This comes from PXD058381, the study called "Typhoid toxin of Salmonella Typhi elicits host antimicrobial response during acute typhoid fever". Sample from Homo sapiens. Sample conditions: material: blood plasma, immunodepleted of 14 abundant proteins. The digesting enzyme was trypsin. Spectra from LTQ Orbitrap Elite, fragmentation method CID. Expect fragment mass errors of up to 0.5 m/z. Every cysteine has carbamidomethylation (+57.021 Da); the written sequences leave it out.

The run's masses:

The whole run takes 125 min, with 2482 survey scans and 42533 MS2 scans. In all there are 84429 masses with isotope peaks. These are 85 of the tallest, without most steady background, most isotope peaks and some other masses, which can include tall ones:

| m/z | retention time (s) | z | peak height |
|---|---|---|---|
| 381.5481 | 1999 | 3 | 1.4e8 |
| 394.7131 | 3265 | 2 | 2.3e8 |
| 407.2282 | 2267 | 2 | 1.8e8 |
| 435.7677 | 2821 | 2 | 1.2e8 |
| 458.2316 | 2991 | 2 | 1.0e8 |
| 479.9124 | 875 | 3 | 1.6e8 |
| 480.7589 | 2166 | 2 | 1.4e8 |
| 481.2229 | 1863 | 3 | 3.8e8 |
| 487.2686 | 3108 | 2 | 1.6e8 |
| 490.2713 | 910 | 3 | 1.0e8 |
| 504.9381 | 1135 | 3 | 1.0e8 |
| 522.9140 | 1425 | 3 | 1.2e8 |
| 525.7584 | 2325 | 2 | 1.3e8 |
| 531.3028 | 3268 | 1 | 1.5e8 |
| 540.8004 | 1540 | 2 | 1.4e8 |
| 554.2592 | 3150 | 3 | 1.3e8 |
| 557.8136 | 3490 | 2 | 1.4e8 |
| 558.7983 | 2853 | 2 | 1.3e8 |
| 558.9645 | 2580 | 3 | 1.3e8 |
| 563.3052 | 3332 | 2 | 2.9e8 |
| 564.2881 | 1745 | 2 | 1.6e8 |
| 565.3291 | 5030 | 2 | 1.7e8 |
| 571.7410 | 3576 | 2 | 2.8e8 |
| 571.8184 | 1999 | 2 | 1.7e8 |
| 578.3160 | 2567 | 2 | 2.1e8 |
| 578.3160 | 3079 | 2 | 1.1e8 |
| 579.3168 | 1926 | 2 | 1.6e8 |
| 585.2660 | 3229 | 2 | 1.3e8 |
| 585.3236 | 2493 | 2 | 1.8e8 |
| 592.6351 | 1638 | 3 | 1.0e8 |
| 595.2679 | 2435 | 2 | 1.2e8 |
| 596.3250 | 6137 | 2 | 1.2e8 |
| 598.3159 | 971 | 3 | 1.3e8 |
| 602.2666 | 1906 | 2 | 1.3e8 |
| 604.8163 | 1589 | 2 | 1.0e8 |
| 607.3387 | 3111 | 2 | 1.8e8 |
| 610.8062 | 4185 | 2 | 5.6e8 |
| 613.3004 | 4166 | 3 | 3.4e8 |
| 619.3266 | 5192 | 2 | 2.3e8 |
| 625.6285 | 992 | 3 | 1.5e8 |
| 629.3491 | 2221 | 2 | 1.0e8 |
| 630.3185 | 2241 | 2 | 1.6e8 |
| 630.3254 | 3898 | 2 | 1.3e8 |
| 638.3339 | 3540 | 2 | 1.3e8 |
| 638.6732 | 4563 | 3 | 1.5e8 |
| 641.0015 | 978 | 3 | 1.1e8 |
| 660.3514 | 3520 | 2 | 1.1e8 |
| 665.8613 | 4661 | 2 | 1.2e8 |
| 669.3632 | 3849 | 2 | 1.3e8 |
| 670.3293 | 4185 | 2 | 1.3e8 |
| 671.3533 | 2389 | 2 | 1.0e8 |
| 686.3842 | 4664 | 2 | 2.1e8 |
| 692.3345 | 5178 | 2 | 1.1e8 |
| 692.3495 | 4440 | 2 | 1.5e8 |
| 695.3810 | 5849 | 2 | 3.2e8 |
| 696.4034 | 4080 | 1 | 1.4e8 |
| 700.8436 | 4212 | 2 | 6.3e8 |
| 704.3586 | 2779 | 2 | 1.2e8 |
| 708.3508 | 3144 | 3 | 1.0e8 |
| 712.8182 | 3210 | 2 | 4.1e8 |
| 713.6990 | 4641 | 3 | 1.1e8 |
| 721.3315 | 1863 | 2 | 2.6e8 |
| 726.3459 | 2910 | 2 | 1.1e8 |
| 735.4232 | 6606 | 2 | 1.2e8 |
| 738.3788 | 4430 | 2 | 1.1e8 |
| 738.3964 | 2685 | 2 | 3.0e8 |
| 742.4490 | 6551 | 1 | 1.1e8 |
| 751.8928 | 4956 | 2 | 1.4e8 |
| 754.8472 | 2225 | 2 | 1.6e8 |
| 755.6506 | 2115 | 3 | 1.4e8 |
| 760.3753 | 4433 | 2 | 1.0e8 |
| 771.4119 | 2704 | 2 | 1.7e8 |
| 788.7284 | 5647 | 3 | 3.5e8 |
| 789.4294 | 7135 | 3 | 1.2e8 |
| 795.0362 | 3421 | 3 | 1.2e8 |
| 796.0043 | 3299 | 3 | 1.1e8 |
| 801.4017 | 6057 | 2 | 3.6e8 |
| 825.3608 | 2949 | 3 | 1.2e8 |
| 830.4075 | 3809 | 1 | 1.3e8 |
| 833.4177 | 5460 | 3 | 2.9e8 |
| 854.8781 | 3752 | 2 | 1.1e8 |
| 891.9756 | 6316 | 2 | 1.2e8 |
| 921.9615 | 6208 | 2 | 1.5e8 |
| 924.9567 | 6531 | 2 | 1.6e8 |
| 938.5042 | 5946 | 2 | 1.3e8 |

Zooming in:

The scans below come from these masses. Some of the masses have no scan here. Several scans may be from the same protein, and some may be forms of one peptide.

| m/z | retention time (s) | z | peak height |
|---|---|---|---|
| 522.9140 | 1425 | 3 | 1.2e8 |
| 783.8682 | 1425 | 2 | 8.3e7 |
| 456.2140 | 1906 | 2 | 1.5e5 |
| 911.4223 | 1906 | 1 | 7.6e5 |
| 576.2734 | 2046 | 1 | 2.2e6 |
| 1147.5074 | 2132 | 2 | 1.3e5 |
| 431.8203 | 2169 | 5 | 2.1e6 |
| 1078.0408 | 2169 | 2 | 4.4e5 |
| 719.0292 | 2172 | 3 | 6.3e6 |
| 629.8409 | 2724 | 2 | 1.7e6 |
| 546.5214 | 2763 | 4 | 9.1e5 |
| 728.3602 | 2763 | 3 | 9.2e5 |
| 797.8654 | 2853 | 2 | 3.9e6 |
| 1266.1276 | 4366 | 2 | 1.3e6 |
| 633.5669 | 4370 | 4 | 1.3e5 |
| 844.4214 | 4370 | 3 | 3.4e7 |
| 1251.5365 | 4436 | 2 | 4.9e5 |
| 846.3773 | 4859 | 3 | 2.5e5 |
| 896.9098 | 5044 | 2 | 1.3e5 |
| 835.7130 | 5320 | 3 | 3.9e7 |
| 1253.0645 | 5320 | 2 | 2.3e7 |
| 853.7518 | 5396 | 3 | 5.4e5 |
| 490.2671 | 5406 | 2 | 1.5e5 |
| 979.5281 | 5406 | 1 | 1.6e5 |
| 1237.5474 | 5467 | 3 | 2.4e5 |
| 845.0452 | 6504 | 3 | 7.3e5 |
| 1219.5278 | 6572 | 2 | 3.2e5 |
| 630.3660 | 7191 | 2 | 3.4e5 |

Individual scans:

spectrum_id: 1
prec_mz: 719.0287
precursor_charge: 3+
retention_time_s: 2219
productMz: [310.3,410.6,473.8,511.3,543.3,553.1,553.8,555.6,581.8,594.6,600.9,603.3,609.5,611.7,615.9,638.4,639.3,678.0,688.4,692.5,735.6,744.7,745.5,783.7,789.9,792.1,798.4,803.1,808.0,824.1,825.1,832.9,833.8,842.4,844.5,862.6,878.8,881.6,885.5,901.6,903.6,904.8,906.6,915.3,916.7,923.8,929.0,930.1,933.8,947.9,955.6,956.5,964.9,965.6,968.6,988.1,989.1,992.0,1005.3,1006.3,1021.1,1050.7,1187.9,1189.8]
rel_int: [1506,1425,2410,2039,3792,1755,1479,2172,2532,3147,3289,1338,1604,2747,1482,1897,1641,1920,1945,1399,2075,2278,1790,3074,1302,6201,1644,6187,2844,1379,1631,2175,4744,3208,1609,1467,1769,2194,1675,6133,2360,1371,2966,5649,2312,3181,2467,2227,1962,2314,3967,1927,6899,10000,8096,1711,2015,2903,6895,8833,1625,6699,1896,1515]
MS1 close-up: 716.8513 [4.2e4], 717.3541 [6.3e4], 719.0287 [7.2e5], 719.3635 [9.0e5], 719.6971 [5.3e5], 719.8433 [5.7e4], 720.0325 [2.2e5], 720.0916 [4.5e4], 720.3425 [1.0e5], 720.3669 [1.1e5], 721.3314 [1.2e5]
Best hit: NLASRPYTFHSHGITYYK
Estimated confidence: 99%
Peak labels: y2 = 310.3; b10^2+ = 594.6; b15-H2O^2+ = 832.9; b15^2+ = 842.4; y7 = 881.6; y14^2+ or b8-H2O = 885.5; b8 = 903.6; b8 M+1 = 904.8; b16^2+ = 923.8; y15^2+ = 929.0; y16^2+ = 964.9; y8 = 968.6; b17^2+ = 1005.3; y17^2+ = 1021.1; b9 = 1050.7

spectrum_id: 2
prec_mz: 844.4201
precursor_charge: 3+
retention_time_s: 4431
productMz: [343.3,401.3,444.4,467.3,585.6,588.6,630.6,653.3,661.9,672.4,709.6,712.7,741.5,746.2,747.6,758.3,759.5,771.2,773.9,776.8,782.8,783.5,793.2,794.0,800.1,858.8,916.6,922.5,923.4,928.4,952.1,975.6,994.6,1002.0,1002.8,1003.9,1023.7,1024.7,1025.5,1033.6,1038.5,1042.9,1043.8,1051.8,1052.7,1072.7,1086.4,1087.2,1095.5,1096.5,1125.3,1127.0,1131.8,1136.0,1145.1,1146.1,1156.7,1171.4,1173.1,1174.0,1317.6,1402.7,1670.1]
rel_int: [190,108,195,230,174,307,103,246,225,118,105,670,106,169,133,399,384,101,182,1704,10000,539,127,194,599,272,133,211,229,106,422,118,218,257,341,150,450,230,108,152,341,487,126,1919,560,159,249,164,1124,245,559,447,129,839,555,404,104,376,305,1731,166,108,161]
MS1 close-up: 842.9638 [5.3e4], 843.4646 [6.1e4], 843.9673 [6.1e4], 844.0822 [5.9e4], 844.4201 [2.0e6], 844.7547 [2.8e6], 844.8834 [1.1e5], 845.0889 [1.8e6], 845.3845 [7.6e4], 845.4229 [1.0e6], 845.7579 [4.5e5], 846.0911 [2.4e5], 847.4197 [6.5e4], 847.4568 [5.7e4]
Best hit: SVPPSASHVAPTETFTYEWTVPK
Estimated confidence: 90%
Peak labels: b10^2+ = 467.3; y21-H2O^3+ or y21-NH3^3+ = 776.8; y21^3+ = 782.8; y13^2+ = 800.1; y7 = 922.5; b20^2+ = 1095.5; b21-H2O^2+ or b21-NH3^2+ = 1136.0; y21^2+ = 1173.1

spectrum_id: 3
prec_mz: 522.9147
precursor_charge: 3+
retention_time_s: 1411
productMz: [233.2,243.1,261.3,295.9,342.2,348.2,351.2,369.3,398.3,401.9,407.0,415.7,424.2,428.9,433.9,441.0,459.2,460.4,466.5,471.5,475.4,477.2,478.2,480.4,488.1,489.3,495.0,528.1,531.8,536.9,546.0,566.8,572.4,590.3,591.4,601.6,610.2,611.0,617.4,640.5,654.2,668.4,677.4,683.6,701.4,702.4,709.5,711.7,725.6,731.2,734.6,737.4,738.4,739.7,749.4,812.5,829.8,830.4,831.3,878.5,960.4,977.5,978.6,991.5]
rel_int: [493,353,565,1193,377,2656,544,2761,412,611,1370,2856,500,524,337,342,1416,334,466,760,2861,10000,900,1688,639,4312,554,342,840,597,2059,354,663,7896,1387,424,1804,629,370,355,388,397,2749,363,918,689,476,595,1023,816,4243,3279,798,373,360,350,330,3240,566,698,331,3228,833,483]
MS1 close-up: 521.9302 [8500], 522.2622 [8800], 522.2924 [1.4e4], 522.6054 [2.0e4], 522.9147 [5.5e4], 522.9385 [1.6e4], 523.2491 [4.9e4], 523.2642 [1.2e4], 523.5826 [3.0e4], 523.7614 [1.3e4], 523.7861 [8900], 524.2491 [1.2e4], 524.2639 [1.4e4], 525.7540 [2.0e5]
Best hit: VNKDDEEFIESNK
Estimated confidence: 99%
Peak labels: y2 = 261.3; y5^2+ = 295.9; b3 = 342.2; y3 = 348.2; b6^2+ = 351.2; y6^2+ = 369.3; b7^2+ = 415.7; y7^2+ = 433.9; y4-H2O = 459.2; y4-H2O M+1 = 460.4; y4 = 477.2; y4 M+1 = 478.2; b8-H2O^2+ = 480.4; b8^2+ = 489.3; b9^2+ = 546.0; y5 = 590.3; y5 M+1 = 591.4; b10^2+ = 610.2; y11^2+ = 677.4; b6 = 701.4; y12^2+ = 734.6; y6 = 737.4; y6 M+1 = 738.4; b7 = 830.4; b7 M+1 = 831.3; b8-NH3 = 960.4; b8 = 977.5; b8 M+1 = 978.6

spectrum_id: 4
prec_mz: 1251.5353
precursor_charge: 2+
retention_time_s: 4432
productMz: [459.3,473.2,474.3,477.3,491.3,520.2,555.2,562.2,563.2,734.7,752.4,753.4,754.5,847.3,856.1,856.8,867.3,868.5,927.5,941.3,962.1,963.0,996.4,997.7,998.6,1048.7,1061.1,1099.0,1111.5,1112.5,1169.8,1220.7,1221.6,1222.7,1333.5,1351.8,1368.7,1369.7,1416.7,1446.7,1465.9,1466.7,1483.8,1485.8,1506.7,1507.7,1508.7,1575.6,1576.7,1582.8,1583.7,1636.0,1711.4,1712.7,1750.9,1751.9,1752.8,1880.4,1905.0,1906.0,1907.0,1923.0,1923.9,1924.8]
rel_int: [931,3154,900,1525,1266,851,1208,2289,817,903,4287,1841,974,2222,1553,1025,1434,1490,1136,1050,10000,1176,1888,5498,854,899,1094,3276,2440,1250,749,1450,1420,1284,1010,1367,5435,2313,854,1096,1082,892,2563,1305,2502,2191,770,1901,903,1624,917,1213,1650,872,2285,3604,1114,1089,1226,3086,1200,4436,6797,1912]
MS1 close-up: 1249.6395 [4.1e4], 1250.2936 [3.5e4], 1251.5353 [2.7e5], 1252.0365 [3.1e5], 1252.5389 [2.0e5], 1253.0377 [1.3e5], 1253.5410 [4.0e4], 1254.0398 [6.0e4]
Best hit: MFTT[+27.9949]APDQVDKEDEDFQESNK
Estimated confidence: 30%
Other contenders: [+27.9949]-MFTTAPDQVDKEDEDFQESNK, probability 30%; MFT[+27.9949]TAPDQVDKEDEDFQESNK, probability 25%
Same sequence; the site is what is uncertain.
Peak labels under the best match: y4-H2O = 459.3; y4 = 477.3; b4-H2O = 491.3; b5-H2O = 562.2; b5-H2O M+1 = 563.2; y6 = 752.4; y6 M+1 = 753.4; y14^2+ = 856.1; y7 = 867.3; y16^2+ = 962.1; y8 = 996.4; y17^2+ = 997.7; y9 = 1111.5; y9 M+1 = 1112.5; b20-H2O^2+ = 1169.8; y11 = 1368.7; y11 M+1 = 1369.7; y12 = 1483.8; b13 = 1506.7; b13 M+1 = 1507.7; y13 = 1582.8; y13 M+1 = 1583.7; b14 = 1636.0; b15 = 1750.9; y16-H2O = 1905.0; y16-NH3 = 1906.0; y16-NH3 M+1 = 1907.0; y16 = 1923.0

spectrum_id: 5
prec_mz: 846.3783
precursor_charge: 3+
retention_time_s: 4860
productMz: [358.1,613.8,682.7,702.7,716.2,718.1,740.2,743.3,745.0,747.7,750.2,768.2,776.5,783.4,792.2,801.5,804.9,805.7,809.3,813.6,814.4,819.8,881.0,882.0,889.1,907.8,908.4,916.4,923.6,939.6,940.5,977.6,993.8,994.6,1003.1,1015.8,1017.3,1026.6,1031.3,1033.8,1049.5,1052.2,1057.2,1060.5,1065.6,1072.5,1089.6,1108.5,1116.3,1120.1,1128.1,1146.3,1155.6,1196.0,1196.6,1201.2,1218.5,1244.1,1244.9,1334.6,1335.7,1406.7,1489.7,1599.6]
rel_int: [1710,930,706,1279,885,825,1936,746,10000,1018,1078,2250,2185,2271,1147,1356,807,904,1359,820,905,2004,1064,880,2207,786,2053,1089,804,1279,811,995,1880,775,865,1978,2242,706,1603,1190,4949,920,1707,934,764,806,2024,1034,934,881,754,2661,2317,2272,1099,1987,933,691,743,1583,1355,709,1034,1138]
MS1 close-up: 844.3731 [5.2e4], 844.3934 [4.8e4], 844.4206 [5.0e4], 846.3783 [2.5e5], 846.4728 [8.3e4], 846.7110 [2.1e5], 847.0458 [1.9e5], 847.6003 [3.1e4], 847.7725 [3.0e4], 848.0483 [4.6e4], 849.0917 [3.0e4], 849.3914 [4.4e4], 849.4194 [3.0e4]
Best hit: SGAGTEDSACIPW[+31.9898]AYYSTVDQVK
Estimated confidence: 40%
Peak labels: y12^2+ = 745.0; y7 or b9 = 776.5; y13^2+ = 801.5; y8 = 939.6; y8 M+1 = 940.5; b11 = 1049.5; y10-H2O = 1155.6; b22^2+ = 1196.0

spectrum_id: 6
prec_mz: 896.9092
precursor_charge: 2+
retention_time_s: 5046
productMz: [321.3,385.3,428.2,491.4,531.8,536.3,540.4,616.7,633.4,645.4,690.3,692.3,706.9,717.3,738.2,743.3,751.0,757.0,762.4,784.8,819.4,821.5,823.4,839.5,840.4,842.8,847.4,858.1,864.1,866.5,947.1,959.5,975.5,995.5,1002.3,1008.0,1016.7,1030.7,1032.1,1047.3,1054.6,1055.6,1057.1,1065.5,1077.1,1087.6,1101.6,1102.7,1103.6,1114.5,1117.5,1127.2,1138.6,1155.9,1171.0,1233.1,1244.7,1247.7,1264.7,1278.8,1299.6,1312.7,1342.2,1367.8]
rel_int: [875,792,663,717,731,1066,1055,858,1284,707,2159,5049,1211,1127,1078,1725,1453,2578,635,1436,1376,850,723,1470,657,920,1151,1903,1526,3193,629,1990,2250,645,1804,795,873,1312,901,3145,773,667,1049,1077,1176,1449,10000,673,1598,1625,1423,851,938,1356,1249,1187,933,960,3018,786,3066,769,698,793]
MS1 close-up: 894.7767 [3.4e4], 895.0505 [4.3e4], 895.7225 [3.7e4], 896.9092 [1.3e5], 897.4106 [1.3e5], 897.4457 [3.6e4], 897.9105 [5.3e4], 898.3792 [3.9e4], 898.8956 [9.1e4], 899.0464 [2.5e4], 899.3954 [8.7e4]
Best hit: ADDKVYPGEQYTYML
Estimated confidence: 99%
Peak labels: y5 = 690.3; b6 = 692.3; b9 = 975.5; y9 = 1101.6; y9 M+1 = 1102.7; b10 = 1103.6; y10 = 1264.7; b12 = 1367.8

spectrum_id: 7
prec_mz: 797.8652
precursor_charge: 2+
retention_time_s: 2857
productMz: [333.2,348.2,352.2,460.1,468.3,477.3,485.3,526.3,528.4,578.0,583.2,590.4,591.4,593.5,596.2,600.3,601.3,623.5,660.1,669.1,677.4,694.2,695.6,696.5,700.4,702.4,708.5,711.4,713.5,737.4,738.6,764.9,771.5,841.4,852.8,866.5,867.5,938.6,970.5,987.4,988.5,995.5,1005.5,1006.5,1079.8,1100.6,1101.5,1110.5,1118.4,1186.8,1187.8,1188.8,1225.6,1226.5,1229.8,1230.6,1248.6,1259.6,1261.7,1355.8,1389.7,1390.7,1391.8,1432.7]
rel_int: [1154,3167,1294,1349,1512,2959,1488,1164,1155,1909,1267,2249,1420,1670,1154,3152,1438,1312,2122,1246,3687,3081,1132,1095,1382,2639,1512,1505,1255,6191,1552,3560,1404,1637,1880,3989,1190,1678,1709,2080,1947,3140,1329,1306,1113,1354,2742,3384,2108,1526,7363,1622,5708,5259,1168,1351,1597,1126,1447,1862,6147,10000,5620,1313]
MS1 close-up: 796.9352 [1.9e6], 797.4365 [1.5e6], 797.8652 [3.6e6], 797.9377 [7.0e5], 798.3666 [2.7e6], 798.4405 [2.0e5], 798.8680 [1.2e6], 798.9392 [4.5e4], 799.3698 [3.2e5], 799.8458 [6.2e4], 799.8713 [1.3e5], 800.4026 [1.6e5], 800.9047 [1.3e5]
Relative to scan 3, the neutral mass is about 27.99 Da heavier. The peaks in common include that scan's y3, y4, y5, y6 and y11^2+. Shifted by that mass: that scan's b8 to 1005.5.
Best hit: [+27.9949]-VNKDDEEFIESNK
Estimated confidence: 75%
Other contenders: VNK[+27.9949]DDEEFIESNK, probability 15%
Same sequence; the site is what is uncertain.
Peak labels under the best match: y3 = 348.2; b3-H2O = 352.2; b4-NH3 = 468.3; y4 = 477.3; b4 = 485.3; b5-NH3 = 583.2; y5 = 590.4; b5 = 600.3; b5 M+1 = 601.3; y11^2+ = 677.4; b6-H2O = 711.4; y6 = 737.4; y6 M+1 = 738.6; b7-NH3 = 841.4; y7 = 866.5; y7 M+1 = 867.5; b8-H2O = 987.4; y8 = 995.5; b8 = 1005.5; b9-NH3 = 1101.5; y9 = 1110.5; b9 = 1118.4; y10 = 1225.6; y10 M+1 = 1226.5; b10-NH3 = 1230.6

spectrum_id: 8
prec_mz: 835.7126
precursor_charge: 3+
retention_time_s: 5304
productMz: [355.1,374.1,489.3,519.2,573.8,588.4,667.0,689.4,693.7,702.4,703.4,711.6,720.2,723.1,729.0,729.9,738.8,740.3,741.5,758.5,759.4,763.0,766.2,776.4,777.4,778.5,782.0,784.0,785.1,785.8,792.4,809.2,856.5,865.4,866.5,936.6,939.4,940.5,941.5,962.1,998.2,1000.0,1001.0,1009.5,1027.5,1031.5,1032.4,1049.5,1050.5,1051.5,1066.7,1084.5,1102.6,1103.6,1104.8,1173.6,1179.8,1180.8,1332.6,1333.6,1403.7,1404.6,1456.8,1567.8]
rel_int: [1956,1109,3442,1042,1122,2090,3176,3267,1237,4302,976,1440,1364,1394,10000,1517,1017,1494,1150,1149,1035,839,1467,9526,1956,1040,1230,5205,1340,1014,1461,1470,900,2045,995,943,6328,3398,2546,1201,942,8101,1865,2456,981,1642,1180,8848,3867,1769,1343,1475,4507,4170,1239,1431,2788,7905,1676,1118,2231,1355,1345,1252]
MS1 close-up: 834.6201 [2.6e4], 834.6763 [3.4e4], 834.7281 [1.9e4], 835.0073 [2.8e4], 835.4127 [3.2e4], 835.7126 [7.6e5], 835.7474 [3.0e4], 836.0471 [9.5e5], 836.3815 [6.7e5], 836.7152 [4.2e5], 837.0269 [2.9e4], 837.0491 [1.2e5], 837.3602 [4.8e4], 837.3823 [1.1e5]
Best hit: SGAGTEDSACIPWAYYSTVDQVK
Estimated confidence: 99%
Peak labels: y4 = 489.3; b12^2+ = 573.8; y5 = 588.4; b13^2+ = 667.0; y6 = 689.4; b14^2+ = 702.4; y12^2+ = 729.0; b9 or y7 = 776.4; b15^2+ = 784.0; b16-H2O^2+ or y14-H2O^2+ = 856.5; y14^2+ or b16^2+ = 865.4; y8 = 939.4; y8 M+1 = 940.5; b19-H2O^2+ = 1000.0; b11 = 1049.5; b11 M+1 = 1050.5; y18^2+ or b20^2+ = 1066.7; y9-H2O = 1084.5; y9 = 1102.6; y10 = 1173.6; y21^2+ = 1180.8; b13 = 1332.6; b13 M+1 = 1333.6; b14 = 1403.7; b14 M+1 = 1404.6; y12 = 1456.8

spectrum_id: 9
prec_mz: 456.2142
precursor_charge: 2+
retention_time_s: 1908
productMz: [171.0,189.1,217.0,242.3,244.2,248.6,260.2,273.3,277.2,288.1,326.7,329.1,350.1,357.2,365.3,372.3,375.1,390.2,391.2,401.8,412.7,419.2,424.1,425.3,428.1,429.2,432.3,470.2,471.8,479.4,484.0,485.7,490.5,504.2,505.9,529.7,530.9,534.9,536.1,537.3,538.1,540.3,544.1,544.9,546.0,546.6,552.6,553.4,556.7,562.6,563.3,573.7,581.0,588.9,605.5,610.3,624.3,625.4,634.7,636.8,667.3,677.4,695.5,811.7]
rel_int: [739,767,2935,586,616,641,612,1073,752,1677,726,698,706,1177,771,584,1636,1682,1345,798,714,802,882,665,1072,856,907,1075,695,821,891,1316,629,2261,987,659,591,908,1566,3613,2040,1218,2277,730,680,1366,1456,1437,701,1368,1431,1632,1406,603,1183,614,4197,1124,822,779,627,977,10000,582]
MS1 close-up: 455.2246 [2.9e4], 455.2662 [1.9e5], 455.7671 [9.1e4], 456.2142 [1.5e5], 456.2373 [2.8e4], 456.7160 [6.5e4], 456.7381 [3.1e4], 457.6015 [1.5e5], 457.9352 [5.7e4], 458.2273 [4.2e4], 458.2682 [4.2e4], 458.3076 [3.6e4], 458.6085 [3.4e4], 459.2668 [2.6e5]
Best hit: TDASFTNR
Estimated confidence: 98%
Peak labels: a2 = 189.1; b2 = 217.0; b3 = 288.1; b4-H2O = 357.2; b4 = 375.1; y3 = 390.2; b5-H2O = 504.2; y4 = 537.3; y5 = 624.3; y5 M+1 = 625.4; y6 = 695.5

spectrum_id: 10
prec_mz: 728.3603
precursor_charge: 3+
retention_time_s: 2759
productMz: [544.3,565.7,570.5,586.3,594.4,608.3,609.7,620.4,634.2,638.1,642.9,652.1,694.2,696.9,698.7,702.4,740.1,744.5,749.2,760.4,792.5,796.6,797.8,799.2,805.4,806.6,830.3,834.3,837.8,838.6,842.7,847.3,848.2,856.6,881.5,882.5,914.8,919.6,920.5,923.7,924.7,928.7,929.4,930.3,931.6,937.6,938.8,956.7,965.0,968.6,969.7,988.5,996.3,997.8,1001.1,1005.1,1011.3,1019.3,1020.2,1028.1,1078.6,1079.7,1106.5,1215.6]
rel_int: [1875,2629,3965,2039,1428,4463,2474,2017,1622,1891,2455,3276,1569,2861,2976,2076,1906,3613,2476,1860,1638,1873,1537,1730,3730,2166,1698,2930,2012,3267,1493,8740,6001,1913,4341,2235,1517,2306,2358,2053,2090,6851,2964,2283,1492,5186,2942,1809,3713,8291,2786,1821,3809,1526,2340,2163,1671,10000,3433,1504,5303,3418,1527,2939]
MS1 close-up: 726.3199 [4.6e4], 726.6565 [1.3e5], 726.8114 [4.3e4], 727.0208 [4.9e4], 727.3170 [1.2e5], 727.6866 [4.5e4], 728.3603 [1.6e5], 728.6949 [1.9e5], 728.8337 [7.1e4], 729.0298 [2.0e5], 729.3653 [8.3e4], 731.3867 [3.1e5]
Compared with scan 1, this peptide measures about 27.99 Da heavier. The peaks in common include scan 1's y7 and y8. Shifted by that mass, divided by the ion's charge: scan 1's b9 to 1078.6, b10^2+ to 608.3, b16^2+ to 937.6, b17^2+ to 1019.3.
Best hit: [+27.9949]-NLASRPYTFHSHGITYYK
Estimated confidence: 85%
Peak labels: b5 = 570.5; b10^2+ = 608.3; b11^2+ = 652.1; b13-H2O^2+ = 740.1; y6 = 744.5; b13^2+ = 749.2; b14-H2O^2+ = 796.6; b14^2+ = 805.4; y7 = 881.5; y7 M+1 = 882.5; b16^2+ = 937.6; y8 = 968.6; y8 M+1 = 969.7; b17^2+ = 1019.3; b9 = 1078.6; b9 M+1 = 1079.7

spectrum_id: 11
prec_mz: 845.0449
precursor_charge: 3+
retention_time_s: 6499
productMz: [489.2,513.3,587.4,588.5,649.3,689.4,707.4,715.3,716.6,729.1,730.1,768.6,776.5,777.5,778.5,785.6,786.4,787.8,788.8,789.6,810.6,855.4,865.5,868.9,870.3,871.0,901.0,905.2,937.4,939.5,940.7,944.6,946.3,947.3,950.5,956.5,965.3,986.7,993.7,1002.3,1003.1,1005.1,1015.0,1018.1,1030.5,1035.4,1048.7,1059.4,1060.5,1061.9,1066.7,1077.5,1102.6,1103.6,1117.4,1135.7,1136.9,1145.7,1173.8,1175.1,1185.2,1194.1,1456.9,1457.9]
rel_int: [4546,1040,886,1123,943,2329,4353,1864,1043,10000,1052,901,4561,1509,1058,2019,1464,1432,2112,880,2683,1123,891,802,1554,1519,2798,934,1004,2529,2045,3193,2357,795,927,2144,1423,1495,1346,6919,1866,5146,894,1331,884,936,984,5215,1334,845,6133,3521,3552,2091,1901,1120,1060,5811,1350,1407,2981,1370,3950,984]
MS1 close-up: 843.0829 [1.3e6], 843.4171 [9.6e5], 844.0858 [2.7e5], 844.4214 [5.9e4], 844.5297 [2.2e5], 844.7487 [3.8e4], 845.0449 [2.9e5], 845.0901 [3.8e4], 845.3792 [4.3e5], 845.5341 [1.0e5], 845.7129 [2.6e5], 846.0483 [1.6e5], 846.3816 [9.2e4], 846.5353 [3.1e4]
Best hit: S[+27.9949]GAGTEDSACIPWAYYSTVDQVK
Estimated confidence: 30%
Other contenders: [+27.9949]-SGAGTEDSACIPWAYYSTVDQVK, probability 20%; SGAGT[+27.9949]EDSACIPWAYYSTVDQVK, probability 10%
Same sequence; the site is what is uncertain.
Peak labels under the best match: y4 = 489.2; b6-H2O = 513.3; y5 = 588.5; y6 = 689.4; b14-H2O^2+ = 707.4; b8-H2O = 715.3; b14^2+ = 716.6; y12^2+ = 729.1; y7 = 776.5; y7 M+1 = 777.5; y13^2+ = 785.6; y14^2+ = 865.5; y15^2+ = 901.0; y8 = 939.5; y16^2+ = 944.6; b10-H2O = 946.3; b10-H2O M+1 = 947.3; y17^2+ = 1002.3; b11-H2O = 1059.4; b11-H2O M+1 = 1060.5; y18^2+ = 1066.7; b11 = 1077.5; y9 = 1102.6; y9 M+1 = 1103.6; b21-H2O^2+ = 1135.7; y20^2+ = 1145.7; b22-H2O^2+ = 1185.2; b22^2+ = 1194.1; y12 = 1456.9; y12 M+1 = 1457.9

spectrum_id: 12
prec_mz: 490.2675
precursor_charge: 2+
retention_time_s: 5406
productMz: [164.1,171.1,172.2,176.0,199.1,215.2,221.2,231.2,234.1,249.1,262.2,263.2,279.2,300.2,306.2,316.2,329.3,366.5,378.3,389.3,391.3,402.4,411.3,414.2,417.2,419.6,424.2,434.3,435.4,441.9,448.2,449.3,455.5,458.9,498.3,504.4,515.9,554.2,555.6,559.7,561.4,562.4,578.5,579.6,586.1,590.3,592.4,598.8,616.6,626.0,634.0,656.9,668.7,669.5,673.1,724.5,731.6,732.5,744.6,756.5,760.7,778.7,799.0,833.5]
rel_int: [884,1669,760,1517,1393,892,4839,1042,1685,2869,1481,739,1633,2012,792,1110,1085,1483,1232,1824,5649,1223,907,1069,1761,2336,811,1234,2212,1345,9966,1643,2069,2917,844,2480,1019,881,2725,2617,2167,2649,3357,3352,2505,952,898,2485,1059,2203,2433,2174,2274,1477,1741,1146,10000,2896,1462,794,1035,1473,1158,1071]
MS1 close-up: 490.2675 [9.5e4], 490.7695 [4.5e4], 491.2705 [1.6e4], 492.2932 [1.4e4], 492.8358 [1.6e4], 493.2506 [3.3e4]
Best hit: FTGLIGPM[+15.9949]K
Estimated confidence: 90%
Other contenders: FTGLIGP[+15.9949]MK, probability 5%
Same sequence; the site is what is uncertain.
Peak labels under the best match: a2 = 221.2; b2-H2O = 231.2; b2 = 249.1; b3 = 306.2; y7^2+ = 366.5; y3 = 391.3; y4 = 448.2; y4 M+1 = 449.3; y5 = 561.4; y7 = 731.6; y7 M+1 = 732.5; b8 = 833.5

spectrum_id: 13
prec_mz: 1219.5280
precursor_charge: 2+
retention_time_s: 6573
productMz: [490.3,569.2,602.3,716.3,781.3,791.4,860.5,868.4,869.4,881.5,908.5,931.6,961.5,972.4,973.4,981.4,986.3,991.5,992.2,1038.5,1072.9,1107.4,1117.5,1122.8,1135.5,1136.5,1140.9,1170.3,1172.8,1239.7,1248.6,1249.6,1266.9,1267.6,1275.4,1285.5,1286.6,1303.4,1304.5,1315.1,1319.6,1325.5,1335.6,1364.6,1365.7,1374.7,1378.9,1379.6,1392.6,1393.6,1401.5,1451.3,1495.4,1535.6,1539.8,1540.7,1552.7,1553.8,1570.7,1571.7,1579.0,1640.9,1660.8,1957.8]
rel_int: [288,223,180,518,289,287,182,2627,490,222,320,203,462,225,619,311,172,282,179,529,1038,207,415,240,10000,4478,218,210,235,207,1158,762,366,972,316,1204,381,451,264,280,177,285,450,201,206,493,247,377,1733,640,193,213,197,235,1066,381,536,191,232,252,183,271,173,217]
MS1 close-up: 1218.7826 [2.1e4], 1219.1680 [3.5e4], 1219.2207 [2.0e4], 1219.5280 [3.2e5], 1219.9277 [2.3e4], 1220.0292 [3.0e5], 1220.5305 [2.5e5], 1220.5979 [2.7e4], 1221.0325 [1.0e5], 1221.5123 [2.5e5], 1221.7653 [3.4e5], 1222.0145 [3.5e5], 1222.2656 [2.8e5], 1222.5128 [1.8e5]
Best hit: MYSVN[-17.0265]GYTFGSLPGLSMCAEDR
Estimated confidence: 70%
Peak labels: y4 = 490.3; y7 = 868.4; y7 M+1 = 869.4; b8-H2O = 881.5; y8 = 981.4; y9 = 1038.5; y20^2+ = 1072.9; y10-H2O = 1117.5; y10 = 1135.5; y10 M+1 = 1136.5; y11 = 1248.6; y11 M+1 = 1249.6; b12-H2O = 1285.5; y12 = 1335.6; y13-H2O = 1374.7; y13 = 1392.6; y13 M+1 = 1393.6; y14 = 1539.8; y14 M+1 = 1540.7; b15-H2O = 1552.7; b15 = 1570.7; b15 M+1 = 1571.7; y18 = 1957.8

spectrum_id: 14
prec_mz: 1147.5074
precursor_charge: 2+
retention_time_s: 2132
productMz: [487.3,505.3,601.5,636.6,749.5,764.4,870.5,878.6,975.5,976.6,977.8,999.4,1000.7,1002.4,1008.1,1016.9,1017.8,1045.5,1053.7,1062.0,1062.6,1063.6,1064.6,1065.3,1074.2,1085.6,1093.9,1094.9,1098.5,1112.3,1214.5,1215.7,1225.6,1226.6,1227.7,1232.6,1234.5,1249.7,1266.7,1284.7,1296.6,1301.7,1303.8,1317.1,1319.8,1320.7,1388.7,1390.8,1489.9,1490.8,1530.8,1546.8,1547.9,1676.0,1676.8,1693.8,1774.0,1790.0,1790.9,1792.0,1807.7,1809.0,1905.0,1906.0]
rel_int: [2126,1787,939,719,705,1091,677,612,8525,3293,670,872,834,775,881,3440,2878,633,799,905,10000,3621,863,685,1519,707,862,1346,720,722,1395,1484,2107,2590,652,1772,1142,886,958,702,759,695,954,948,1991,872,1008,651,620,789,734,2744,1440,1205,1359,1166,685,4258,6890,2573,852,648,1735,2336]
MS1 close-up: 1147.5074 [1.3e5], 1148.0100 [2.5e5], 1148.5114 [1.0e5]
Best hit: FNKN[+0.9840]NEGTYYSPNYNPQSR
Estimated confidence: 65%
Other contenders: FNKNN[+0.9840]EGTYYSPNYNPQSR, probability 30%
Same sequence; the site is what is uncertain.
Peak labels under the best match: y4 or b4-H2O = 487.3; b4 = 505.3; y5 or b5-H2O = 601.5; y6 = 764.4; y8 = 975.5; y8 M+1 = 976.6; y17-H2O^2+ or b17-H2O^2+ = 1008.1; y17^2+ or b17^2+ = 1016.9; y9-NH3 = 1045.5; y9 = 1062.6; y9 M+1 = 1063.6; y18-H2O^2+ = 1065.3; y18^2+ = 1074.2; b10-H2O = 1214.5; b10-NH3 = 1215.7; y10 = 1225.6; b10 = 1232.6; b11-H2O = 1301.7; b11 = 1319.8; b11 M+1 = 1320.7; y11 = 1388.7; y12 = 1489.9; b13 = 1530.8; y13 = 1546.8; y13 M+1 = 1547.9; y14 = 1676.0; b14-NH3 = 1676.8; b14 = 1693.8; y15 = 1790.0; b15-NH3 = 1790.9; b15-NH3 M+1 = 1792.0; b15 = 1807.7; y16 or b16 = 1905.0

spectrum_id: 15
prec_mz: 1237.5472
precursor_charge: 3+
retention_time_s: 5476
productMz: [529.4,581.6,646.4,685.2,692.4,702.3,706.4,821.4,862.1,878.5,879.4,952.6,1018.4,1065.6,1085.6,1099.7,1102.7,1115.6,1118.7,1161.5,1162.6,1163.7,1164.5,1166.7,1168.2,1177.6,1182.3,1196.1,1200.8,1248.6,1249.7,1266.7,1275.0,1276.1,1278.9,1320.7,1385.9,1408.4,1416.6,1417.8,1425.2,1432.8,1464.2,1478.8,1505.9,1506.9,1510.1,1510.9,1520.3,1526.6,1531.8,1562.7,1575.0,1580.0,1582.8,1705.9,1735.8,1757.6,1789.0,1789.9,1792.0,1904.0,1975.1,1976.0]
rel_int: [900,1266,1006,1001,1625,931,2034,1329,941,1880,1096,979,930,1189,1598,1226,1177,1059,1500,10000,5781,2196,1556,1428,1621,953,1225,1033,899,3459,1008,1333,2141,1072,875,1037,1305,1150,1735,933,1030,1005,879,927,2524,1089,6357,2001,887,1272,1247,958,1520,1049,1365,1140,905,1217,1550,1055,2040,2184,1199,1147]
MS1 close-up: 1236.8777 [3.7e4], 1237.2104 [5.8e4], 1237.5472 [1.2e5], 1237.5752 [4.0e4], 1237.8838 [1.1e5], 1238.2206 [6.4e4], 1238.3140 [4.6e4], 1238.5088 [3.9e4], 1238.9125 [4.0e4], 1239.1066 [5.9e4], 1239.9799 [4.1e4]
Best hit: ADDKVYPGEQYTYM[+15.9949]LLATEEQSPGEGDGNCVTR selected as M+1
Estimated confidence: 90%
Peak labels: b5 = 529.4; y11^2+ = 581.6; b6 = 692.4; y6 = 706.4; y7 = 821.4; y8 = 878.5; y8 M+1 = 879.4; b16^2+ = 952.6; b10-H2O = 1085.6; y11 = 1161.5; y11 M+1 = 1162.6; y12 = 1248.6; b11 = 1266.7; b22^2+ = 1275.0; b25^2+ = 1416.6; y25^2+ = 1432.8; y27^2+ = 1510.1; y16 = 1735.8; b16 = 1904.0; b17 = 1975.1; b17 M+1 = 1976.0

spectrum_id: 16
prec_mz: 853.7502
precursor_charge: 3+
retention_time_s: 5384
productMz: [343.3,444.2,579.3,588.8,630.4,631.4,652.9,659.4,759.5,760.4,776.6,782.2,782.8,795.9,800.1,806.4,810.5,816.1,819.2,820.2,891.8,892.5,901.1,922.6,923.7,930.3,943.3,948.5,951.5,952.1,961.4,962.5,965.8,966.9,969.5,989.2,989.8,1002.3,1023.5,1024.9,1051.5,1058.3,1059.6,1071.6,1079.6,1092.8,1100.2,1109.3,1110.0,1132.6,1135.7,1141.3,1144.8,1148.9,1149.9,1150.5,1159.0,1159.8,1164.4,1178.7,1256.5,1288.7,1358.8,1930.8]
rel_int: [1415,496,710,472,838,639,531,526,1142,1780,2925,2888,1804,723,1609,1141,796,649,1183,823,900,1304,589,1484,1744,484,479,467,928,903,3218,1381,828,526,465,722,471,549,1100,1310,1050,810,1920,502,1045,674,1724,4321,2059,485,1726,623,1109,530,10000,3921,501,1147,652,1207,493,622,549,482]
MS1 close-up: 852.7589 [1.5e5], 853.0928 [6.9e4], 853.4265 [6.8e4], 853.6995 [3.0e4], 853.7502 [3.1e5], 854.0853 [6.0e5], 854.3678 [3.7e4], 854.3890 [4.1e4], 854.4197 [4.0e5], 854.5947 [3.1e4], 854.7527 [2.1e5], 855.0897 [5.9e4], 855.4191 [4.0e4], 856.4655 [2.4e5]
Relative to scan 2, the neutral mass is about 27.99 Da heavier. The peaks in common include scan 2's y7, y13^2+ and y21^3+. Shifted by that mass, divided by the ion's charge: that scan's b20^2+ to 1109.3.
Best hit: [+27.9949]-SVPPSASHVAPTETFTYEWTVPK
Estimated confidence: 60%
Other contenders: SVPPSAS[+27.9949]HVAPTETFTYEWTVPK, probability 10%; SVPPS[+27.9949]ASHVAPTETFTYEWTVPK, probability 10%; S[+27.9949]VPPSASHVAPTETFTYEWTVPK, probability 10%
Same sequence; the site is what is uncertain.
Peak labels under the best match: y3 = 343.3; y4 = 444.2; y5 = 630.4; y6 = 759.5; y21^3+ = 782.8; y13^2+ = 800.1; b16-H2O^2+ = 810.5; b17^2+ = 901.1; y7 = 922.6; b10 = 961.4; b10 M+1 = 962.5; b18^2+ = 965.8; y8 or y18-H2O^2+ = 1023.5; b20-H2O^2+ = 1100.2; b20^2+ = 1109.3; b21-H2O^2+ = 1149.9; b12 = 1159.8; b13 = 1288.7

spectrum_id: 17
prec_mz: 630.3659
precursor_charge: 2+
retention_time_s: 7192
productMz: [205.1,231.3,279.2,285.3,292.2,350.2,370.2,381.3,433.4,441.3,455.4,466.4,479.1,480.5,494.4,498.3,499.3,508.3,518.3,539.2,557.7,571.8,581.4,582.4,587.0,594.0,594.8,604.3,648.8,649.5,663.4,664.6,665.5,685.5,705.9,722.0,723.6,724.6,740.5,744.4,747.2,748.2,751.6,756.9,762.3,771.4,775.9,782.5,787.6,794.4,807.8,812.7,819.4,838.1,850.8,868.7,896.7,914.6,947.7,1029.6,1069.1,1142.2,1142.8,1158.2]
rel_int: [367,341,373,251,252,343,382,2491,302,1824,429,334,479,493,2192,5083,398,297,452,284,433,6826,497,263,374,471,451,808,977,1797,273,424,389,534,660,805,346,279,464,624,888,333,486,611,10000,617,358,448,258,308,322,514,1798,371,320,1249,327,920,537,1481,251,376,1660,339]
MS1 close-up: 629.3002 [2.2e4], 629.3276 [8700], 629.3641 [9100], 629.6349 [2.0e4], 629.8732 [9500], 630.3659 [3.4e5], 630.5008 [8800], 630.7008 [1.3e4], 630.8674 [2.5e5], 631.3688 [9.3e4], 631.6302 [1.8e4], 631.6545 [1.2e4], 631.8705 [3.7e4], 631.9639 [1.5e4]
Best hit: DLYSGLIGPLIV
Estimated confidence: 99%
Peak labels: y2 = 231.3; y4 = 441.3; b4 = 479.1; y5 = 498.3; y5 M+1 = 499.3; a5 = 508.3; b5-H2O = 518.3; b6 = 649.5; b7-H2O = 744.4; b7 = 762.3; b8 = 819.4; y9 = 868.7; b10 = 1029.6; b11 = 1142.8

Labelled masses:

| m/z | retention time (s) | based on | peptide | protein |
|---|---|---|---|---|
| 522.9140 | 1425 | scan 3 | VNKDDEEFIESNK | CP |
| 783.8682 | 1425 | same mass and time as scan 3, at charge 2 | VNKDDEEFIESNK | CP |
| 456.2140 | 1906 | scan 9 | TDASFTNR | CP |
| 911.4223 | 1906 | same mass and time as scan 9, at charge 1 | TDASFTNR | CP |
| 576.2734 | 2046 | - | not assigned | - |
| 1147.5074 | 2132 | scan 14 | FNKN[+0.9840]NEGTYYSPNYNPQSR (site uncertain) | CP |
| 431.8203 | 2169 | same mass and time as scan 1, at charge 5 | NLASRPYTFHSHGITYYK | CP |
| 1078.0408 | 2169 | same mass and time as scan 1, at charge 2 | NLASRPYTFHSHGITYYK | CP |
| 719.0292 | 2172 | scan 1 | NLASRPYTFHSHGITYYK | CP |
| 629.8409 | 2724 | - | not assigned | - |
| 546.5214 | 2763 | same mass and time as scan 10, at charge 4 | [+27.9949]-NLASRPYTFHSHGITYYK | CP |
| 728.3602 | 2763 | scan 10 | [+27.9949]-NLASRPYTFHSHGITYYK | CP |
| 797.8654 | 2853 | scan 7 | [+27.9949]-VNKDDEEFIESNK (site uncertain) | CP |
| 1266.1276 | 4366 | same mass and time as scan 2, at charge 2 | SVPPSASHVAPTETFTYEWTVPK | CP |
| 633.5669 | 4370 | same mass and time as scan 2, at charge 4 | SVPPSASHVAPTETFTYEWTVPK | CP |
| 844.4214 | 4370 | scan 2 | SVPPSASHVAPTETFTYEWTVPK | CP |
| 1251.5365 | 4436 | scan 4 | MFTT[+27.9949]APDQVDKEDEDFQESNK (site uncertain) | CP |
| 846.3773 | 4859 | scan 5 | SGAGTEDSACIPW[+31.9898]AYYSTVDQVK (only a guess) | CP, if the peptide is right |
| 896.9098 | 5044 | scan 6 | ADDKVYPGEQYTYML | CP |
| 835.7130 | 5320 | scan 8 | SGAGTEDSACIPWAYYSTVDQVK | CP |
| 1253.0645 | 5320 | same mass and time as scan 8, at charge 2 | SGAGTEDSACIPWAYYSTVDQVK | CP |
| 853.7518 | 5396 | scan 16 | [+27.9949]-SVPPSASHVAPTETFTYEWTVPK (site uncertain) | CP |
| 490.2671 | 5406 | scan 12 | FTGLIGPM[+15.9949]K (site uncertain) | CP |
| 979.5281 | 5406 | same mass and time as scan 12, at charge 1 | FTGLIGPM[+15.9949]K (site uncertain) | CP |
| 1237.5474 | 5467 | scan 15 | ADDKVYPGEQYTYM[+15.9949]LLATEEQSPGEGDGNCVTR selected as M+1 | CP |
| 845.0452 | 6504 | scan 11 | S[+27.9949]GAGTEDSACIPWAYYSTVDQVK (only a guess) | CP, if the peptide is right |
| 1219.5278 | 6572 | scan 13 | MYSVN[-17.0265]GYTFGSLPGLSMCAEDR (uncertain) | CP, if the peptide is right |
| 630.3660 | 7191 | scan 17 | DLYSGLIGPLIV | CP |

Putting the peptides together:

- Scans 1, 2, 3, 4, 6, 7, 8, 9, 10, 12, 14, 15, 16 and 17: 11 peptides of Ceruloplasmin (CP, P00450). These scans cover residues 111-128, 145-177, 429-436, 482-523, 550-558, 599-619, 865-899 and 945-957 of its 1065 residues. Scans 5, 11 and 13 may belong here too.